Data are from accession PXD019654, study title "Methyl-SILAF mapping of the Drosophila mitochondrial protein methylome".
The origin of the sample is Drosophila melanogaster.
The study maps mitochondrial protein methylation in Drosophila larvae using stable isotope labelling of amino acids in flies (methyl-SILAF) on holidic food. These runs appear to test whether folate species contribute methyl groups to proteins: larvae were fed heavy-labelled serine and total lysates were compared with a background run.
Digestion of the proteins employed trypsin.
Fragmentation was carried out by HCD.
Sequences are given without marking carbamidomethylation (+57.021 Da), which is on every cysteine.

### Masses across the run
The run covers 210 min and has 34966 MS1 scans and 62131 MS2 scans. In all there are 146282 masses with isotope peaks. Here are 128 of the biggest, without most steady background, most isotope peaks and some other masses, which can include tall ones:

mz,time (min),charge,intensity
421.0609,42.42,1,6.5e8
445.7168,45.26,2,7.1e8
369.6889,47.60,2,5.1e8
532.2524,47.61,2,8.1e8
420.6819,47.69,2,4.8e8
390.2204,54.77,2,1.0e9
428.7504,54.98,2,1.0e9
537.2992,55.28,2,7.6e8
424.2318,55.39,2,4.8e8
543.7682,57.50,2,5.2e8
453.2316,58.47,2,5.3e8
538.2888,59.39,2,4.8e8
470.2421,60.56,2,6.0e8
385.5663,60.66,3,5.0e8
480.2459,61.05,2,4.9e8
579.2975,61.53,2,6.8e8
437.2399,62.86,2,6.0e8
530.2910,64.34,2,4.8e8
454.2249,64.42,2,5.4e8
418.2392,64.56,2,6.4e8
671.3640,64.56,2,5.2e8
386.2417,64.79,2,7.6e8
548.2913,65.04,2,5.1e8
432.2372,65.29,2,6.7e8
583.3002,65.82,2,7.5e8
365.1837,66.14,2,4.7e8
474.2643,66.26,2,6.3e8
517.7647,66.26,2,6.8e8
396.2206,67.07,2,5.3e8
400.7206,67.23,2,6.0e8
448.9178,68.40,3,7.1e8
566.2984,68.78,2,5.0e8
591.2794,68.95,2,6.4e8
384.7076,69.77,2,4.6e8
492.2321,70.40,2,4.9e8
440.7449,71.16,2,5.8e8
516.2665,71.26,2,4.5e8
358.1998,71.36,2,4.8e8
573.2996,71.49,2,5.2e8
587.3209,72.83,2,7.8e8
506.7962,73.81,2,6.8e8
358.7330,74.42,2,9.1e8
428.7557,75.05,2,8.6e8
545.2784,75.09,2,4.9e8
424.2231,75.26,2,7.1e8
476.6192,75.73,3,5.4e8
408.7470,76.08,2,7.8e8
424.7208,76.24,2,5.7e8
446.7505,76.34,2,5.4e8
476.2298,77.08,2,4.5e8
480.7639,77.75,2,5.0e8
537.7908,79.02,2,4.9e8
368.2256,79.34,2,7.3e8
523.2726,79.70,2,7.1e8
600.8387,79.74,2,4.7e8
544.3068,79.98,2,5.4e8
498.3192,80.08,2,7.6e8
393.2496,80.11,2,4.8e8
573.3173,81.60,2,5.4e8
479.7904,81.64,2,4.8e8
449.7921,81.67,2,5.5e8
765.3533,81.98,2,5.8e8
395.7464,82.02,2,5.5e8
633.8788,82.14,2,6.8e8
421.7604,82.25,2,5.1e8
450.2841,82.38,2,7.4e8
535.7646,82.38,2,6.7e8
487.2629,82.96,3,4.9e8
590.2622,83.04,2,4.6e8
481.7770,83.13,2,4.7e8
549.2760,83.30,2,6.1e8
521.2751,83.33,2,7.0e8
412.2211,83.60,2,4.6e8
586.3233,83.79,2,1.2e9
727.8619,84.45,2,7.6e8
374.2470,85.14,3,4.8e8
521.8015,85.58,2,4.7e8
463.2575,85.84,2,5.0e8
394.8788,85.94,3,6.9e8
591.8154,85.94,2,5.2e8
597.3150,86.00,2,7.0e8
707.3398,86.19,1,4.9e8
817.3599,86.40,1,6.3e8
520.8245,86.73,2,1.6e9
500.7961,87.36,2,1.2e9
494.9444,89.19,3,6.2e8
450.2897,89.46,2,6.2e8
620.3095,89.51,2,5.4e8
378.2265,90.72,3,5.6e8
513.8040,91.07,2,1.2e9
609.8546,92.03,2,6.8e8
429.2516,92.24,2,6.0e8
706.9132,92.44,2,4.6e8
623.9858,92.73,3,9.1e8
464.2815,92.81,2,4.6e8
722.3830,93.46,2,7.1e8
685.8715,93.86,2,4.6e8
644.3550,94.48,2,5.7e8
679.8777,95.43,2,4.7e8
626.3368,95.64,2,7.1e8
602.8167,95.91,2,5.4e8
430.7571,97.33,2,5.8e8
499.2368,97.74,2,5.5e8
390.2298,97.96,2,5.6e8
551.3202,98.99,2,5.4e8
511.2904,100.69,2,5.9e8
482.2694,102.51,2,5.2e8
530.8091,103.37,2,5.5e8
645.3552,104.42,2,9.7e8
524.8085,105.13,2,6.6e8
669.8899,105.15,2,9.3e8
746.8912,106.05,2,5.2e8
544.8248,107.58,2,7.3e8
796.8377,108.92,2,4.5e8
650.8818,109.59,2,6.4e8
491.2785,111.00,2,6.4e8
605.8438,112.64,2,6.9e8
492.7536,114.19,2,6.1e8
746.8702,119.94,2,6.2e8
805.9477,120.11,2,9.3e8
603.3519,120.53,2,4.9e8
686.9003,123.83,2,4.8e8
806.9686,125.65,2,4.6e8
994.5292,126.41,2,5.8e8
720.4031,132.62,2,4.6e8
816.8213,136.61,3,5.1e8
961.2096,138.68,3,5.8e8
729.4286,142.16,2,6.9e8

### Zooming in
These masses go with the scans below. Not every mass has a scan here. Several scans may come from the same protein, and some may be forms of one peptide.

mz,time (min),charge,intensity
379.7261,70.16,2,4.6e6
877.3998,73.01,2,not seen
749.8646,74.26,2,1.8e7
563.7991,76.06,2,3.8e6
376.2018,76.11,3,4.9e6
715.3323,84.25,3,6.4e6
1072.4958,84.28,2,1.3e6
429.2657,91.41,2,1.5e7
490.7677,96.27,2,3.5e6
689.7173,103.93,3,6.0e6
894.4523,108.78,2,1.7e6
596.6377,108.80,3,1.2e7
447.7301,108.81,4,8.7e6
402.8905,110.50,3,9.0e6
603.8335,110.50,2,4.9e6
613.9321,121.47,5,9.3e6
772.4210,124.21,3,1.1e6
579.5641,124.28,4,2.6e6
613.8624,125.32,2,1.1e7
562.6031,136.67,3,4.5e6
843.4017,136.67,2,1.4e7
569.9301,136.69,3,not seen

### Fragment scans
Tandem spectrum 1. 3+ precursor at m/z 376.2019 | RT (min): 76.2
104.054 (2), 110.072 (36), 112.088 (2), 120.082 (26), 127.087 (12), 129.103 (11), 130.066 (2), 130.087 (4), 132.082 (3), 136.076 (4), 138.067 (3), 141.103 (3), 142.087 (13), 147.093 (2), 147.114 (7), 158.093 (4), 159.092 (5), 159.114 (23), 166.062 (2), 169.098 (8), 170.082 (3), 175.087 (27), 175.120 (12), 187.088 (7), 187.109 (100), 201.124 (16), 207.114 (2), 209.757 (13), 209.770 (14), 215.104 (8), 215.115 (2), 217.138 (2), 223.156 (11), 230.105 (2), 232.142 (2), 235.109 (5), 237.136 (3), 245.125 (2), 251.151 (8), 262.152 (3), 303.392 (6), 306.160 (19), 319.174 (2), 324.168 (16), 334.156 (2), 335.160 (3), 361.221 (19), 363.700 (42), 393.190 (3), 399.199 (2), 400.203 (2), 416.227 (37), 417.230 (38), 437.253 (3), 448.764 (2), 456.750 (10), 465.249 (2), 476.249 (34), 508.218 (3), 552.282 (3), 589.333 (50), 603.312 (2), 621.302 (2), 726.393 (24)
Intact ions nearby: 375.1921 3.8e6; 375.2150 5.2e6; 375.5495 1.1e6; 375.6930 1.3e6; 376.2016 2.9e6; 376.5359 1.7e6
Explained peaks: 175.12 y1 +R, 262.15 y2 +S, 361.22 y3 +V, 476.25 y4 +D, 589.33 y5 +I, 726.39 y6 +H, 363.70 y6++, 456.75 y8++ +SV, 215.10 b2 +DV, 158.09 y1-NH3, 245.13 y2-NH3, 187.11 a2, 223.16 internal-HI-CO, 237.14 internal-VH, 251.15 internal-HI, 306.16 internal-SVH-H2O, 324.17 internal-SVH, 437.25 internal-SVHI, 465.25 internal-VHID, 110.07 imm(H), 112.09 imm(R-NH3)
Match: DVSVHIDVSR
Conf.: 99%
Source protein: SAM50-like protein CG7639 (CG7639, Q9V784)

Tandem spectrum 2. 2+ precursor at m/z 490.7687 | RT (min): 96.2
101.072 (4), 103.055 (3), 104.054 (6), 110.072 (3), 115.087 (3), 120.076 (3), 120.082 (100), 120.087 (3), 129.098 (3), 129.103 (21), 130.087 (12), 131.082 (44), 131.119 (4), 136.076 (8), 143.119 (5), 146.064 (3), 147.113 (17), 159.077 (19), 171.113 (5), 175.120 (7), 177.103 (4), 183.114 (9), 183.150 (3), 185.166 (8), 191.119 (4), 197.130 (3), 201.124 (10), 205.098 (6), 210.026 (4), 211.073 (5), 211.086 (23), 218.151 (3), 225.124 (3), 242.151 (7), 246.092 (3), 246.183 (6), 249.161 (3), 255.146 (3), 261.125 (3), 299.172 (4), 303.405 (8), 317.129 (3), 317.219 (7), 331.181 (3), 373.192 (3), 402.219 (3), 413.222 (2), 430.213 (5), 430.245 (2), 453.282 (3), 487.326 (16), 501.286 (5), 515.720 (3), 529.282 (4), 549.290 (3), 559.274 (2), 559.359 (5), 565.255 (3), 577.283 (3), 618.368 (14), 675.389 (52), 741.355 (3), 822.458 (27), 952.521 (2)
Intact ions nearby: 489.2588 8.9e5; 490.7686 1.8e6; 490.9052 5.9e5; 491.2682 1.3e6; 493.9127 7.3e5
Explained peaks: 147.11 y1 +K, 246.18 y2 +V, 317.22 y3 +A, 487.33 y5 +GL, 618.37 y6 +M, 675.39 y7 +G, 822.46 y8 +F, 159.08 b2 +SA, 129.10 y1-H2O, 130.09 y1-NH3, 131.08 a2, 143.12 internal-GL-CO, 171.11 internal-GL, 177.10 internal-FG-CO, 205.10 internal-FG, 242.15 internal-GLA, 246.09 internal-GMG, 373.19 internal-MGLA, 104.05 imm(M), 120.08 imm(F)
Match: SAFGMGLAVK
Conf.: 99%
Source protein: SAM50-like protein CG7639 (CG7639, Q9V784)

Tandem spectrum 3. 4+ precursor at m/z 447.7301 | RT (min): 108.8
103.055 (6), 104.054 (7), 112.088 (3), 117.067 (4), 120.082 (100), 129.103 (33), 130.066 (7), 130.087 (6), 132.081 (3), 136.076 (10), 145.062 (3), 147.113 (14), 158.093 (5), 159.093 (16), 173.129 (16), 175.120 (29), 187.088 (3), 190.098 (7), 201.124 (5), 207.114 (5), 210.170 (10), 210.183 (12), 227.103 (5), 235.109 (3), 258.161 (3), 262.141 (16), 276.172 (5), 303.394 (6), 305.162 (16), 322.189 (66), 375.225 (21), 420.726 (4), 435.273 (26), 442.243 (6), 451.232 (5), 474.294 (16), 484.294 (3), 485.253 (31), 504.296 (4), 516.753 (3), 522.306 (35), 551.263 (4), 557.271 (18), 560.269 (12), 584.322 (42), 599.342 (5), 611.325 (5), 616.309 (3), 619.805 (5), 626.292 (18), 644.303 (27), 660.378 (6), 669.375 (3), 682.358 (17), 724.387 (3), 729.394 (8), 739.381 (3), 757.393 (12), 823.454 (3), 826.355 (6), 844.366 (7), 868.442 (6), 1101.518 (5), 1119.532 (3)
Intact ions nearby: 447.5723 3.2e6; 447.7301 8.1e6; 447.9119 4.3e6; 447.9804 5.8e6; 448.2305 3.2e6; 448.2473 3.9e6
Explained peaks: 175.12 y1 +R, 322.19 y2 +F, 435.27 y3 +I, 522.31 y4 +S, 669.38 y5 +F, 557.27 y9++, 276.17 b2 +FK, 451.23 b7++, 516.75 b8++ +M, 1119.53 b9 +S, 560.27 b9++, 158.09 y1-NH3, 305.16 y2-NH3, 504.30 y4-H2O, 739.38 y6-NH3, 258.16 b2-H2O, 1101.52 b9-H2O, 551.26 b9-H2O++, 173.13 internal-SI-CO, 201.12 internal-SI, 207.11 internal-SF-CO, 227.10 internal-PE, 235.11 internal-SF, 104.05 imm(M), 112.09 imm(R-NH3), 120.08 imm(F)
Match: FKENRPEMSFSIFR
Conf.: 98%
Source protein: SAM50-like protein CG7639 (CG7639, Q9V784)

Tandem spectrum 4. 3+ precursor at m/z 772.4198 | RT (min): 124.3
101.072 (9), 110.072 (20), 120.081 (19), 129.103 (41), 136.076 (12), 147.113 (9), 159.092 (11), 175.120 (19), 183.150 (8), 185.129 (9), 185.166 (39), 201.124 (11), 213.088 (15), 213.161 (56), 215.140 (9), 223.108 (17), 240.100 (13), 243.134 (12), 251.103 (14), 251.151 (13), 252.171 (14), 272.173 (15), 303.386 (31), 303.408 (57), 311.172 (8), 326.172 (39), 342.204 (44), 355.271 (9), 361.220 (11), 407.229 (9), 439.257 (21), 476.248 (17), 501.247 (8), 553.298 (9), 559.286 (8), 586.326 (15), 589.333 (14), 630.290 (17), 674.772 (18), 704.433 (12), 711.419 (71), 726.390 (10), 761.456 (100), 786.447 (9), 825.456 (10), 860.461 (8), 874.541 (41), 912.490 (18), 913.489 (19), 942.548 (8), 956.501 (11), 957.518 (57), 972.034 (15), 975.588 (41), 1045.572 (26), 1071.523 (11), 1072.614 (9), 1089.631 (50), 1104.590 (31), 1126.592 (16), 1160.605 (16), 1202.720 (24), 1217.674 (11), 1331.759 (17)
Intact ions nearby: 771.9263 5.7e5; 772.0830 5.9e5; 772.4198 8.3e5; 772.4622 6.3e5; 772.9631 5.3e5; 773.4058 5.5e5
Explained peaks: 175.12 y1 +R, 361.22 y3 +VS, 476.25 y4 +D, 589.33 y5 +I, 726.39 y6 +H, 825.46 y7 +V, 912.49 y8 +S, 1126.59 y10 +DV, 251.10 b2 +SY, 501.25 b4 +LH, 630.29 b5 +E, 913.49 b8 +LGI, 223.11 a2, 110.07 imm(H), 120.08 imm(F), 136.08 imm(Y)
Match: SYLHELGIFKDVSVHIDVSR isolated at M+1
Conf.: 99%
Source protein: SAM50-like protein CG7639 (CG7639, Q9V784)

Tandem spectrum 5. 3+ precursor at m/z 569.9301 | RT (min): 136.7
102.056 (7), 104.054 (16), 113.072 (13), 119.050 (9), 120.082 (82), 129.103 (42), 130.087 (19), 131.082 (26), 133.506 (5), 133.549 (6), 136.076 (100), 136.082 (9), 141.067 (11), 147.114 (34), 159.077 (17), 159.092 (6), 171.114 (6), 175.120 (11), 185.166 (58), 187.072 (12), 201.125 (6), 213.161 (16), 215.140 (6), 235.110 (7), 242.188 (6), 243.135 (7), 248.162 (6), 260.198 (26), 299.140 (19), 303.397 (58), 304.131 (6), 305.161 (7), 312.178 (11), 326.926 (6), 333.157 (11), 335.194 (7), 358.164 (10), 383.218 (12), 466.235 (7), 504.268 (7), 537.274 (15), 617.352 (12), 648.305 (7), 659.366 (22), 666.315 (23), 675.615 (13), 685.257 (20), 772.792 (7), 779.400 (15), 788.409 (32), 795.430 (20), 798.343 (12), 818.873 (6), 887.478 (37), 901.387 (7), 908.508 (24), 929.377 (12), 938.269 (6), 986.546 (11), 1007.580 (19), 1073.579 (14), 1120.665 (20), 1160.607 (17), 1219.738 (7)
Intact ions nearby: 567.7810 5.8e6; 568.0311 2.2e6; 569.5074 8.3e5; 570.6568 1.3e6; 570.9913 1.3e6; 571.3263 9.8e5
Explained peaks: 147.11 y1 +K, 248.16 y2 +T, 335.19 y3 +S, 466.24 y4 +M, 537.27 y5 +A, 666.32 y6 +E, 779.40 y7 +L, 818.87 y14++, 159.08 b2 +AS, 685.26 b6, 798.34 b7 +L, 929.38 b8 +M, 129.10 y1-H2O, 130.09 y1-NH3, 648.31 y6-H2O, 141.07 b2-H2O, 131.08 a2, 901.39 a8, 102.06 imm(E), 104.05 imm(M), 120.08 imm(F)
Match: ASNFQDLMLEAMSTK plus a sodium ion in place of a proton (+21.982 Da), site not determined
Conf.: 90%
Source protein: SAM50-like protein CG7639 (CG7639, Q9V784)

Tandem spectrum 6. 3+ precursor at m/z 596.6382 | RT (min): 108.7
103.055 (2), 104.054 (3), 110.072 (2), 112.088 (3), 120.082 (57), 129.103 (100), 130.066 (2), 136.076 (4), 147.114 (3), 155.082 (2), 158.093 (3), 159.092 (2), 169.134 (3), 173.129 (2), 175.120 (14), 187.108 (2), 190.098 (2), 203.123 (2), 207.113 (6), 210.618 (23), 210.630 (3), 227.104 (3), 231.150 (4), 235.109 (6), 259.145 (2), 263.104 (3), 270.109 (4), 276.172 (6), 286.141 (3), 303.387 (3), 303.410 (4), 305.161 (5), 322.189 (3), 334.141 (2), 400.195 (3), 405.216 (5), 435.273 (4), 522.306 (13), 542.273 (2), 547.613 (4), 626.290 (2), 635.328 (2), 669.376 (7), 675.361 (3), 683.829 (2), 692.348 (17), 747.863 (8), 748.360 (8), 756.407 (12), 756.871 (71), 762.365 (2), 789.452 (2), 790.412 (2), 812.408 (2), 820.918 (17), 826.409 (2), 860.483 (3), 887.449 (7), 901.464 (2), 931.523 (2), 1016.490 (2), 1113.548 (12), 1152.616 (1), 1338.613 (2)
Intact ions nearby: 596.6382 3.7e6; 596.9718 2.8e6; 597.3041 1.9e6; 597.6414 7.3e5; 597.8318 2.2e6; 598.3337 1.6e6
Same neutral mass as scan 3, in a different charge state and at about the same time. The peaks in common include that scan's b2, y1, y2, y3, y4 and y5.
Explained peaks: 175.12 y1 +R, 322.19 y2 +F, 435.27 y3 +I, 522.31 y4 +S, 669.38 y5 +F, 756.41 y6 +S, 887.45 y7 +M, 1016.49 y8 +E, 1113.55 y9 +P, 635.33 y10++ +R, 692.35 y11++ +N, 756.87 y12++ +E, 820.92 y13++ +K, 547.61 y13+++, 276.17 b2 +FK, 405.22 b3 +E, 675.36 b5 +NR, 901.46 b7 +PE, 158.09 y1-NH3, 305.16 y2-NH3, 683.83 y11-NH3++, 747.86 y12-H2O++, 748.36 y12-NH3++, 812.41 y13-NH3++, 259.15 b2-NH3, 207.11 internal-SF-CO, 227.10 internal-PE, 235.11 internal-SF, 400.20 internal-ENR, 104.05 imm(M), 112.09 imm(R-NH3), 120.08 imm(F)
Match: FKENRPEMSFSIFR
Conf.: 99%
Source protein: SAM50-like protein CG7639 (CG7639, Q9V784)

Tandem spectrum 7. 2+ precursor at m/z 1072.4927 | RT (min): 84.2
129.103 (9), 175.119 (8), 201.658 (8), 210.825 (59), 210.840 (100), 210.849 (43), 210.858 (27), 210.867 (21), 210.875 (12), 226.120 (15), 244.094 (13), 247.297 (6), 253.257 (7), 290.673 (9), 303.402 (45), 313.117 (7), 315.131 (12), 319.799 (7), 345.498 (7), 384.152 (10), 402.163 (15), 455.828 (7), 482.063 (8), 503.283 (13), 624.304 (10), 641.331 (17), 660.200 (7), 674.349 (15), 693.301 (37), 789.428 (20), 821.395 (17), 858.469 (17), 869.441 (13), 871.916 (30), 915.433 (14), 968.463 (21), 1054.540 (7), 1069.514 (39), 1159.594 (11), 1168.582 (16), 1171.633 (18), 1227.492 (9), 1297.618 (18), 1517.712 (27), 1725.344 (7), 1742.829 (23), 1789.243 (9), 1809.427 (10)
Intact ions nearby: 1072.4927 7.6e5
Explained peaks: 175.12 y1 +R, 693.30 y6, 821.40 y7 +K, 968.46 y8 +F, 1069.51 y9 +T, 1168.58 y10 +V, 1297.62 y11 +E, 1517.71 y13 +GY, 1742.83 y15 +PQ, 871.92 y15++, 915.43 y16++ +S, 244.09 b3 +GAD, 315.13 b4 +A, 402.16 b5 +S, 384.15 b5-H2O
Match: GADASPQGYEVTFKGNEMSR
Conf.: 99%
Source protein: SAM50-like protein CG7639 (CG7639, Q9V784)

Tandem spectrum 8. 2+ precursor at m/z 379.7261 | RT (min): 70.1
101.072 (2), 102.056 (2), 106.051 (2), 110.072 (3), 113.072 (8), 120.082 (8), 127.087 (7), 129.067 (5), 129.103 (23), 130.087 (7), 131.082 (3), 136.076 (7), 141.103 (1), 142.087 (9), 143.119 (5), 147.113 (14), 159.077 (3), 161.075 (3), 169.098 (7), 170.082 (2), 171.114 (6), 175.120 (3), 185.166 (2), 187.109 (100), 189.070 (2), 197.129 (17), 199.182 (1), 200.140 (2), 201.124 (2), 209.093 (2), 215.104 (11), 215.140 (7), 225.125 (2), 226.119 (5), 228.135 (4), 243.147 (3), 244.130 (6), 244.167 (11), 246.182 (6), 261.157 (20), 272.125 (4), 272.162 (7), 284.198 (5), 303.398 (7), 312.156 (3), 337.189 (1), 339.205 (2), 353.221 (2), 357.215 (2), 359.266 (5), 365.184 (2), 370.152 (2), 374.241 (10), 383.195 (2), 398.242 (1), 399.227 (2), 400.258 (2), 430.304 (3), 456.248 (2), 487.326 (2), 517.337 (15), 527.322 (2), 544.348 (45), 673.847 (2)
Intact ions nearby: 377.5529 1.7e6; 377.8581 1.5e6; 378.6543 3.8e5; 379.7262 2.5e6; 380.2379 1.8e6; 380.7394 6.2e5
Explained peaks: 147.11 y1 +K, 261.16 y2 +N, 374.24 y3 +L, 487.33 y4 +L, 244.17 y4++, 544.35 y5 +G, 215.10 b2 +DV, 272.13 b3 +G, 129.10 y1-H2O, 130.09 y1-NH3, 243.15 y2-H2O, 357.22 y3-NH3, 527.32 y5-NH3, 187.11 a2, 244.13 a3, 143.12 internal-GL-CO, 171.11 internal-GL, 200.14 internal-LN-CO, 228.14 internal-LN, 284.20 internal-GLL, 398.24 internal-GLLN
Match: DVGLLNK
Conf.: 98%
Source protein: SAM50-like protein CG7639 (CG7639, Q9V784)

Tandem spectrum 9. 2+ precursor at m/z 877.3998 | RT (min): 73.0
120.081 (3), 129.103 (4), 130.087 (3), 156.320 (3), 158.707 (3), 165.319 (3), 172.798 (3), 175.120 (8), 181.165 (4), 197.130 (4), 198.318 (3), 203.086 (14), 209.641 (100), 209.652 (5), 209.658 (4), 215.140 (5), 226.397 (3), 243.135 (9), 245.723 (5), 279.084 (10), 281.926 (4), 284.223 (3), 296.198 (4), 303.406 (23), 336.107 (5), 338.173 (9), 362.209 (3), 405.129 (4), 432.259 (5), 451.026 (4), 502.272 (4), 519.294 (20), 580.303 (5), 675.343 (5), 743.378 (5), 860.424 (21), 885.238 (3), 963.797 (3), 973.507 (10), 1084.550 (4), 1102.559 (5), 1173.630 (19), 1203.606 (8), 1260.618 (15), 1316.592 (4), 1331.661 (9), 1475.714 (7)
Explained peaks: 175.12 y1 +R, 432.26 y4 +GSL, 675.34 y6 +NE, 860.42 y8 +GQ, 973.51 y9 +I, 1102.56 y10 +E, 1203.61 y11 +T, 1260.62 y12 +G, 1331.66 y13 +A, 1475.71 y15 +GS, 279.08 b2 +MM[Oxidation], 336.11 b3 +G, 1084.55 y10-H2O, 405.13 b4-H2O
Match: MM[Oxidation]GSAGTEIGQNEGSLR
Conf.: 55%
Next best: M[Oxidation]MGSAGTEIGQNEGSLR - 40%
Too few site-determining ions to place the modification firmly.
Source protein: SAM50-like protein CG7639 (CG7639, Q9V784)

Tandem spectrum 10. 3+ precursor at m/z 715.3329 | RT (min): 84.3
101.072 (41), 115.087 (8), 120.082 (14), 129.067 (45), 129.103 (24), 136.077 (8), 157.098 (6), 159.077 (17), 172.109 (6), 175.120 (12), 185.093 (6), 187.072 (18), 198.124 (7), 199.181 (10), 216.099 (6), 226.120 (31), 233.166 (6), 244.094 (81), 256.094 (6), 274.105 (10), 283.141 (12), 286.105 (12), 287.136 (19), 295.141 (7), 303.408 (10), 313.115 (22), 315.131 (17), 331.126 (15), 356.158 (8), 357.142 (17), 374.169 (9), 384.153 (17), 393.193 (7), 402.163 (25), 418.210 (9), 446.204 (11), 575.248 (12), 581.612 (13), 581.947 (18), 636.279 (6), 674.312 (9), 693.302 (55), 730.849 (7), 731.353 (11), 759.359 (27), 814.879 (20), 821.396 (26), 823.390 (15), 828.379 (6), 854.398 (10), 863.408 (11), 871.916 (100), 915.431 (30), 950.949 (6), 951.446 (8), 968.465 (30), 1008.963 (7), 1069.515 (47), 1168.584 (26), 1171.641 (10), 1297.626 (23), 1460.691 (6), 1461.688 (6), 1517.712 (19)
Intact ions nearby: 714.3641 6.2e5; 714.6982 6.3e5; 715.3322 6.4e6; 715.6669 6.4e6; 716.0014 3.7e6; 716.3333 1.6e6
The same neutral mass as scan 7, in a different charge state and at about the same time. The peaks in common include that scan's y7, y8, y9, y10, y11, y13, y15++ and y16++.
Explained peaks: 175.12 y1 +R, 393.19 y3 +MS, 636.28 y5 +NE, 693.30 y6 +G, 821.40 y7 +K, 968.47 y8 +F, 1069.52 y9 +T, 1168.58 y10 +V, 1297.63 y11 +E, 1460.69 y12 +Y, 730.85 y12++, 1517.71 y13 +G, 759.36 y13++, 823.39 y14++ +Q, 871.92 y15++ +P, 915.43 y16++ +S, 950.95 y17++ +A, 129.07 b2 +GA, 244.09 b3 +D, 315.13 b4 +A, 402.16 b5 +S, 951.45 y8-NH3, 814.88 y14-NH3++, 863.41 y15-NH3++, 384.15 b5-H2O, 101.07 a2, 216.10 a3, 287.14 a4, 374.17 a5, 157.10 internal-SP-CO, 159.08 internal-AS, 185.09 internal-SP, 187.07 internal-AD, 198.12 internal-PQ-CO, 226.12 internal-PQ, 256.09 internal-DAS-H2O, 274.11 internal-DAS, 283.14 internal-PQG, 446.20 internal-PQGY, 575.25 internal-PQGYE, 674.31 internal-PQGYEV, 120.08 imm(F), 136.08 imm(Y), 731.35 y12++ M+1, 1461.69 y12 M+1
Match: GADASPQGYEVTFKGNEMSR
Conf.: 99%
Source protein: SAM50-like protein CG7639 (CG7639, Q9V784)

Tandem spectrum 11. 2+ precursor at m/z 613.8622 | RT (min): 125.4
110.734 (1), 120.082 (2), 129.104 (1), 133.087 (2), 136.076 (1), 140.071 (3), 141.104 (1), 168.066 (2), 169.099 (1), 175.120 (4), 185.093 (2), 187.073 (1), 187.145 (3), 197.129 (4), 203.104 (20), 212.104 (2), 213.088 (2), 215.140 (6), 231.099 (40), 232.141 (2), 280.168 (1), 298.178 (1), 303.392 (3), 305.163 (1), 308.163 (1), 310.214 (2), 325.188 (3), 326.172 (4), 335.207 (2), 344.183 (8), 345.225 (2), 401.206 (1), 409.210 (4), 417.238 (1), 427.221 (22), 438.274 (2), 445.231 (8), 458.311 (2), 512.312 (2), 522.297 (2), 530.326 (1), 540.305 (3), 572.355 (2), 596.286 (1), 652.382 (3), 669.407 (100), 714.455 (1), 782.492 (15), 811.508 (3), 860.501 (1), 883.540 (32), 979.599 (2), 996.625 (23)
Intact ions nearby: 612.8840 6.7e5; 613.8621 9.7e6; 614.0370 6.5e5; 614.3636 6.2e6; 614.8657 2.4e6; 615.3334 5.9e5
Explained peaks: 175.12 y1 +R, 232.14 y2 +G, 345.23 y3 +L, 458.31 y4 +I, 572.36 y5 +N, 669.41 y6 +P, 335.21 y6++, 782.49 y7 +I, 883.54 y8 +T, 996.63 y9 +L, 231.10 b2 +TE, 344.18 b3 +L, 445.23 b4 +T, 652.38 y6-NH3, 979.60 y9-NH3, 213.09 b2-H2O, 326.17 b3-H2O, 427.22 b4-H2O, 540.31 b5-H2O, 203.10 a2, 417.24 a4, 187.15 internal-LT-CO, 197.13 internal-LT-H2O, 212.10 internal-PN, 215.14 internal-LT, 325.19 internal-IPN, 438.27 internal-IPNI
Match: TELTIPNILGR
Conf.: 99%
Source protein: SAM50-like protein CG7639 (CG7639, Q9V784)

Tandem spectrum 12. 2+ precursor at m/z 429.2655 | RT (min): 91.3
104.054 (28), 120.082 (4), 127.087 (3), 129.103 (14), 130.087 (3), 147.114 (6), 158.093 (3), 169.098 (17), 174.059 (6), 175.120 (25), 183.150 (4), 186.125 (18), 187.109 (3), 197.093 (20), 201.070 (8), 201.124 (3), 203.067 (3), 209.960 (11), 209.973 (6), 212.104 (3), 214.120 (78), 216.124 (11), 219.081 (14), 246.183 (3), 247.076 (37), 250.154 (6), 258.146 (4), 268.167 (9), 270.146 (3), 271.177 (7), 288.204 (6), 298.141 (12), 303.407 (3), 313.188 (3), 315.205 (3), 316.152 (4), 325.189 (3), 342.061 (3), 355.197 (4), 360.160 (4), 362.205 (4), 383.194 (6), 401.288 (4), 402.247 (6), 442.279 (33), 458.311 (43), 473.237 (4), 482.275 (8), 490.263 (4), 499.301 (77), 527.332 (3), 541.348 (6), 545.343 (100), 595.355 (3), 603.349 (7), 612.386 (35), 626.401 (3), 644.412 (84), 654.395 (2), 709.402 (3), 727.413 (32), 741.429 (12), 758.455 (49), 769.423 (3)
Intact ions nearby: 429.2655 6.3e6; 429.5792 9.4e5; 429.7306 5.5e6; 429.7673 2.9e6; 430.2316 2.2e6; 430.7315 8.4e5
Explained peaks: 175.12 y1 +R, 288.20 y2 +L, 401.29 y3 +L, 458.31 y4 +G, 545.34 y5 +S, 644.41 y6 +V, 758.46 y7 +N, 214.12 b2 +VN, 313.19 b3 +V, 158.09 y1-NH3, 271.18 y2-NH3, 527.33 y5-H2O, 626.40 y6-H2O, 741.43 y7-NH3, 197.09 b2-NH3, 383.19 b4-NH3, 186.13 a2, 169.10 internal-VS-H2O, 187.11 internal-VS, 258.15 internal-SGL
Match: VNVSGLLR
Conf.: 99%
Source protein: SAM50-like protein CG7639 (CG7639, Q9V784)
Further peaks fit a co-eluting peptide: MDLPNLR/2 at m/z 429.73, with 247.08 b2, 360.16 b3, 402.25 y3, 499.30 y4, 612.39 y5, 727.41 y6

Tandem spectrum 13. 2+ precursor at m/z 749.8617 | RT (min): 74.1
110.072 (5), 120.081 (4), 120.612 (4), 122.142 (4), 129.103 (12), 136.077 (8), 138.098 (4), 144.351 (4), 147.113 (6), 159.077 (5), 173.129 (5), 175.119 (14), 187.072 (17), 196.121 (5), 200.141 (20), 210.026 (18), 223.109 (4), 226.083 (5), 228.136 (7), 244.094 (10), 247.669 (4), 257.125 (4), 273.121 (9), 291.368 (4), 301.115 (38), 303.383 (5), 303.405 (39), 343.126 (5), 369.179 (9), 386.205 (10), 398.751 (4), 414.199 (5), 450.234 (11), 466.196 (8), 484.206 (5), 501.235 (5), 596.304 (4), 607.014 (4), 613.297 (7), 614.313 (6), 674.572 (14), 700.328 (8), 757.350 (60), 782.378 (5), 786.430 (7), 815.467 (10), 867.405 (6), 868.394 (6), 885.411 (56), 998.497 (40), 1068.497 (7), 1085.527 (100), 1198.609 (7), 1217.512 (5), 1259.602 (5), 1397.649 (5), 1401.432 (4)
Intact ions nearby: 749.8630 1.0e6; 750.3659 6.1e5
Explained peaks: 175.12 y1 +R, 450.23 y4 +SST, 613.30 y5 +Y, 700.33 y6 +S, 757.35 y7 +G, 885.41 y8 +Q, 998.50 y9 +L, 1085.53 y10 +S, 1198.61 y11 +I, 187.07 b2 +GE, 301.12 b3 +N, 414.20 b4 +I, 501.24 b5 +S, 614.31 b6 +L, 867.41 y8-H2O, 1068.50 y10-NH3, 484.21 b5-NH3, 596.30 b6-H2O, 782.38 b8-NH3, 159.08 a2, 273.12 a3, 386.21 a4, 200.14 internal-NI-CO, 226.08 internal-EN-H2O, 228.14 internal-NI, 244.09 internal-EN, 136.08 imm(Y)
Match: GENISLQGSYSSTR
Conf.: 99%
Source protein: SAM50-like protein CG7639 (CG7639, Q9V784)

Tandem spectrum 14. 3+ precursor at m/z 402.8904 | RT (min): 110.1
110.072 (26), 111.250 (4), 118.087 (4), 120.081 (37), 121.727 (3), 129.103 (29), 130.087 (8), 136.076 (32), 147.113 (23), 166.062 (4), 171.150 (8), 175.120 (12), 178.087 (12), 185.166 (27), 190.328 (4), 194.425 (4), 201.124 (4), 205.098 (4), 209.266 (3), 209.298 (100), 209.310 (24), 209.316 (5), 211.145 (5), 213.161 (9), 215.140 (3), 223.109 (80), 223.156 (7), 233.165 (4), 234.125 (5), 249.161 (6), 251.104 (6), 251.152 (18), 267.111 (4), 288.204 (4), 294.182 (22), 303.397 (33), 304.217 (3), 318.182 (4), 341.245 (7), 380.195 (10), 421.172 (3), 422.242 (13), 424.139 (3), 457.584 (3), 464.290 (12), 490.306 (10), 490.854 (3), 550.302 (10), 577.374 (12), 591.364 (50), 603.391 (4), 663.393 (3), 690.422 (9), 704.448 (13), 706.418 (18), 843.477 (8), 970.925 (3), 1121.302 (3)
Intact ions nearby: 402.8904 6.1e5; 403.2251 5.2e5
Explained peaks: 147.11 y1 +K, 294.18 y2 +F, 464.29 y4 +GI, 577.37 y5 +L, 706.42 y6 +E, 843.48 y7 +H, 422.24 y7++, 251.10 b2 +SY, 129.10 y1-H2O, 130.09 y1-NH3, 223.11 a2, 318.18 internal-GIF, 380.20 internal-LHE, 110.07 imm(H), 120.08 imm(F), 136.08 imm(Y)
Match: SYLHELGIFK
Conf.: 99%
Source protein: SAM50-like protein CG7639 (CG7639, Q9V784)

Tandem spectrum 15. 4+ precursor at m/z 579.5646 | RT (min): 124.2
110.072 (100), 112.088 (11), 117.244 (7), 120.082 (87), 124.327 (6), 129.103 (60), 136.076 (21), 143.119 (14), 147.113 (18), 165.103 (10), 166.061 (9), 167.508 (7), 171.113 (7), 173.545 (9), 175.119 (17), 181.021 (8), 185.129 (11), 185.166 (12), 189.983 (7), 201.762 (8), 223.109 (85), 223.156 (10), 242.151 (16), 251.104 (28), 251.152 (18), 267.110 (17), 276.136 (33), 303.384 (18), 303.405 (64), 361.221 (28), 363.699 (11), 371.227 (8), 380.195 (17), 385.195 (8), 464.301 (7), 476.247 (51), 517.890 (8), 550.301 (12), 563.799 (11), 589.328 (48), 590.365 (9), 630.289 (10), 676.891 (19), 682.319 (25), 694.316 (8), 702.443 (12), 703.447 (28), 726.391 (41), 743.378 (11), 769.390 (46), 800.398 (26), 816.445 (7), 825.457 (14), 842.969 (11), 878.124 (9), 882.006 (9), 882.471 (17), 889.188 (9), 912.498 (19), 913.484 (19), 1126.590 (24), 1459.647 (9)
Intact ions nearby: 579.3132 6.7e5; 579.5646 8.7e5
Explained peaks: 175.12 y1 +R, 361.22 y3 +VS, 476.25 y4 +D, 589.33 y5 +I, 726.39 y6 +H, 363.70 y6++, 825.46 y7 +V, 912.50 y8 +S, 1126.59 y10 +DV, 563.80 y10++, 842.97 y15++, 251.10 b2 +SY, 630.29 b5 +LHE, 743.38 b6 +L, 800.40 b7 +G, 913.48 b8 +I, 223.11 a2, 143.12 internal-LG-CO, 171.11 internal-LG, 223.16 internal-LH-CO, 251.15 internal-LH, 267.11 internal-HE, 380.20 internal-LHE, 110.07 imm(H), 112.09 imm(R-NH3), 120.08 imm(F), 136.08 imm(Y)
Match: SYLHELGIFKDVSVHIDVSR isolated at M+1
Conf.: 99%
Source protein: SAM50-like protein CG7639 (CG7639, Q9V784)

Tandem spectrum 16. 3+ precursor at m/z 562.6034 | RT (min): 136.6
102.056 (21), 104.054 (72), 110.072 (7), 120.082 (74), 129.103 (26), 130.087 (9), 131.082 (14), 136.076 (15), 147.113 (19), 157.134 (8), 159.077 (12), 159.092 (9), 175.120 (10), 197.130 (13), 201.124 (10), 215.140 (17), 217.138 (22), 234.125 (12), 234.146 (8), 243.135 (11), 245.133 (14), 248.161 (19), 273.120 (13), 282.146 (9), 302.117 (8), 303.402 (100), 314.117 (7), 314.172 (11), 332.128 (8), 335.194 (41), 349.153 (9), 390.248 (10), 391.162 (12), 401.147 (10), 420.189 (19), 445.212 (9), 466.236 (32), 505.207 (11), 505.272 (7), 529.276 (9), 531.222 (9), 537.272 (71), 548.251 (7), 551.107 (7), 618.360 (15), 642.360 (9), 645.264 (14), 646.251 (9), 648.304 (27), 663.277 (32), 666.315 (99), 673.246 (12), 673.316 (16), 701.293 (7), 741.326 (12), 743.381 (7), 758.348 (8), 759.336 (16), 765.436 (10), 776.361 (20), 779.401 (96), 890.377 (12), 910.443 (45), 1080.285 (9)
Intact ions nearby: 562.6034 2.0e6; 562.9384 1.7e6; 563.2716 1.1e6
Against scan 5, this peptide measures about 21.98 Da lighter. Recurring here: scan 5's b2, y1, y2, y3, y4, y5, y6 and y7. Moved by the same mass: that scan's b6 to 663.28, b7 to 776.36.
Explained peaks: 147.11 y1 +K, 248.16 y2 +T, 335.19 y3 +S, 466.24 y4 +M, 537.27 y5 +A, 666.32 y6 +E, 779.40 y7 +L, 910.44 y8 +M, 159.08 b2 +AS, 273.12 b3 +N, 420.19 b4 +F, 548.25 b5 +Q, 663.28 b6 +D, 776.36 b7 +L, 129.10 y1-H2O, 130.09 y1-NH3, 648.30 y6-H2O, 531.22 b5-NH3, 645.26 b6-H2O, 646.25 b6-NH3, 758.35 b7-H2O, 759.34 b7-NH3, 890.38 b8-NH3, 131.08 a2, 215.14 internal-LE-CO, 217.14 internal-LM-CO, 243.14 internal-LE, 245.13 internal-LM, 314.12 internal-EAM-H2O, 314.17 internal-LEA, 332.13 internal-EAM, 349.15 internal-SNF, 391.16 internal-FQD, 445.21 internal-MLEA, 505.21 internal-NFQD, 102.06 imm(E), 104.05 imm(M), 120.08 imm(F)
Match: ASNFQDLMLEAMSTK
Conf.: 99%
Source protein: SAM50-like protein CG7639 (CG7639, Q9V784)

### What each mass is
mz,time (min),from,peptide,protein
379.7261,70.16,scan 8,DVGLLNK,CG7639
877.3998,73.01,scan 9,MM[Oxidation]GSAGTEIGQNEGSLR (site uncertain),CG7639
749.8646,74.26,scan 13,GENISLQGSYSSTR,CG7639
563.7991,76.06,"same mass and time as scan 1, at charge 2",DVSVHIDVSR,CG7639
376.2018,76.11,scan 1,DVSVHIDVSR,CG7639
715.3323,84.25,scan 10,GADASPQGYEVTFKGNEMSR,CG7639
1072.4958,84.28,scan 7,GADASPQGYEVTFKGNEMSR,CG7639
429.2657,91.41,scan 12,VNVSGLLR,CG7639
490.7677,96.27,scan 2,SAFGMGLAVK,CG7639
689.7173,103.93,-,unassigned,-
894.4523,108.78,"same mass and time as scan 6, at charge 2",FKENRPEMSFSIFR,CG7639
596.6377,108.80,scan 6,FKENRPEMSFSIFR,CG7639
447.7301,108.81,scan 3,FKENRPEMSFSIFR,CG7639
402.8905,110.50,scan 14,SYLHELGIFK,CG7639
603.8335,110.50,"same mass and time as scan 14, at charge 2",SYLHELGIFK,CG7639
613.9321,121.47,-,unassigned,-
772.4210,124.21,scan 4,SYLHELGIFKDVSVHIDVSR isolated at M+1,CG7639
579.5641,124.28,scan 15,SYLHELGIFKDVSVHIDVSR isolated at M+1,CG7639
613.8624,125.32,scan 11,TELTIPNILGR,CG7639
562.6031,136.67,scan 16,ASNFQDLMLEAMSTK,CG7639
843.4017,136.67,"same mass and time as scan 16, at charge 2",ASNFQDLMLEAMSTK,CG7639
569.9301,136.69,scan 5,"ASNFQDLMLEAMSTK plus a sodium ion in place of a proton (+21.982 Da), site not determined",CG7639

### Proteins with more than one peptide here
- Scans 1, 2, 3, 4, 5, 6, 7, 8, 9, 10, 11, 12, 13, 14, 15 and 16: 12 peptides of SAM50-like protein CG7639 (CG7639, Q9V784). These scans cover residues 28-35, 51-147, 164-177, 220-226 and 398-407 of its 443 residues.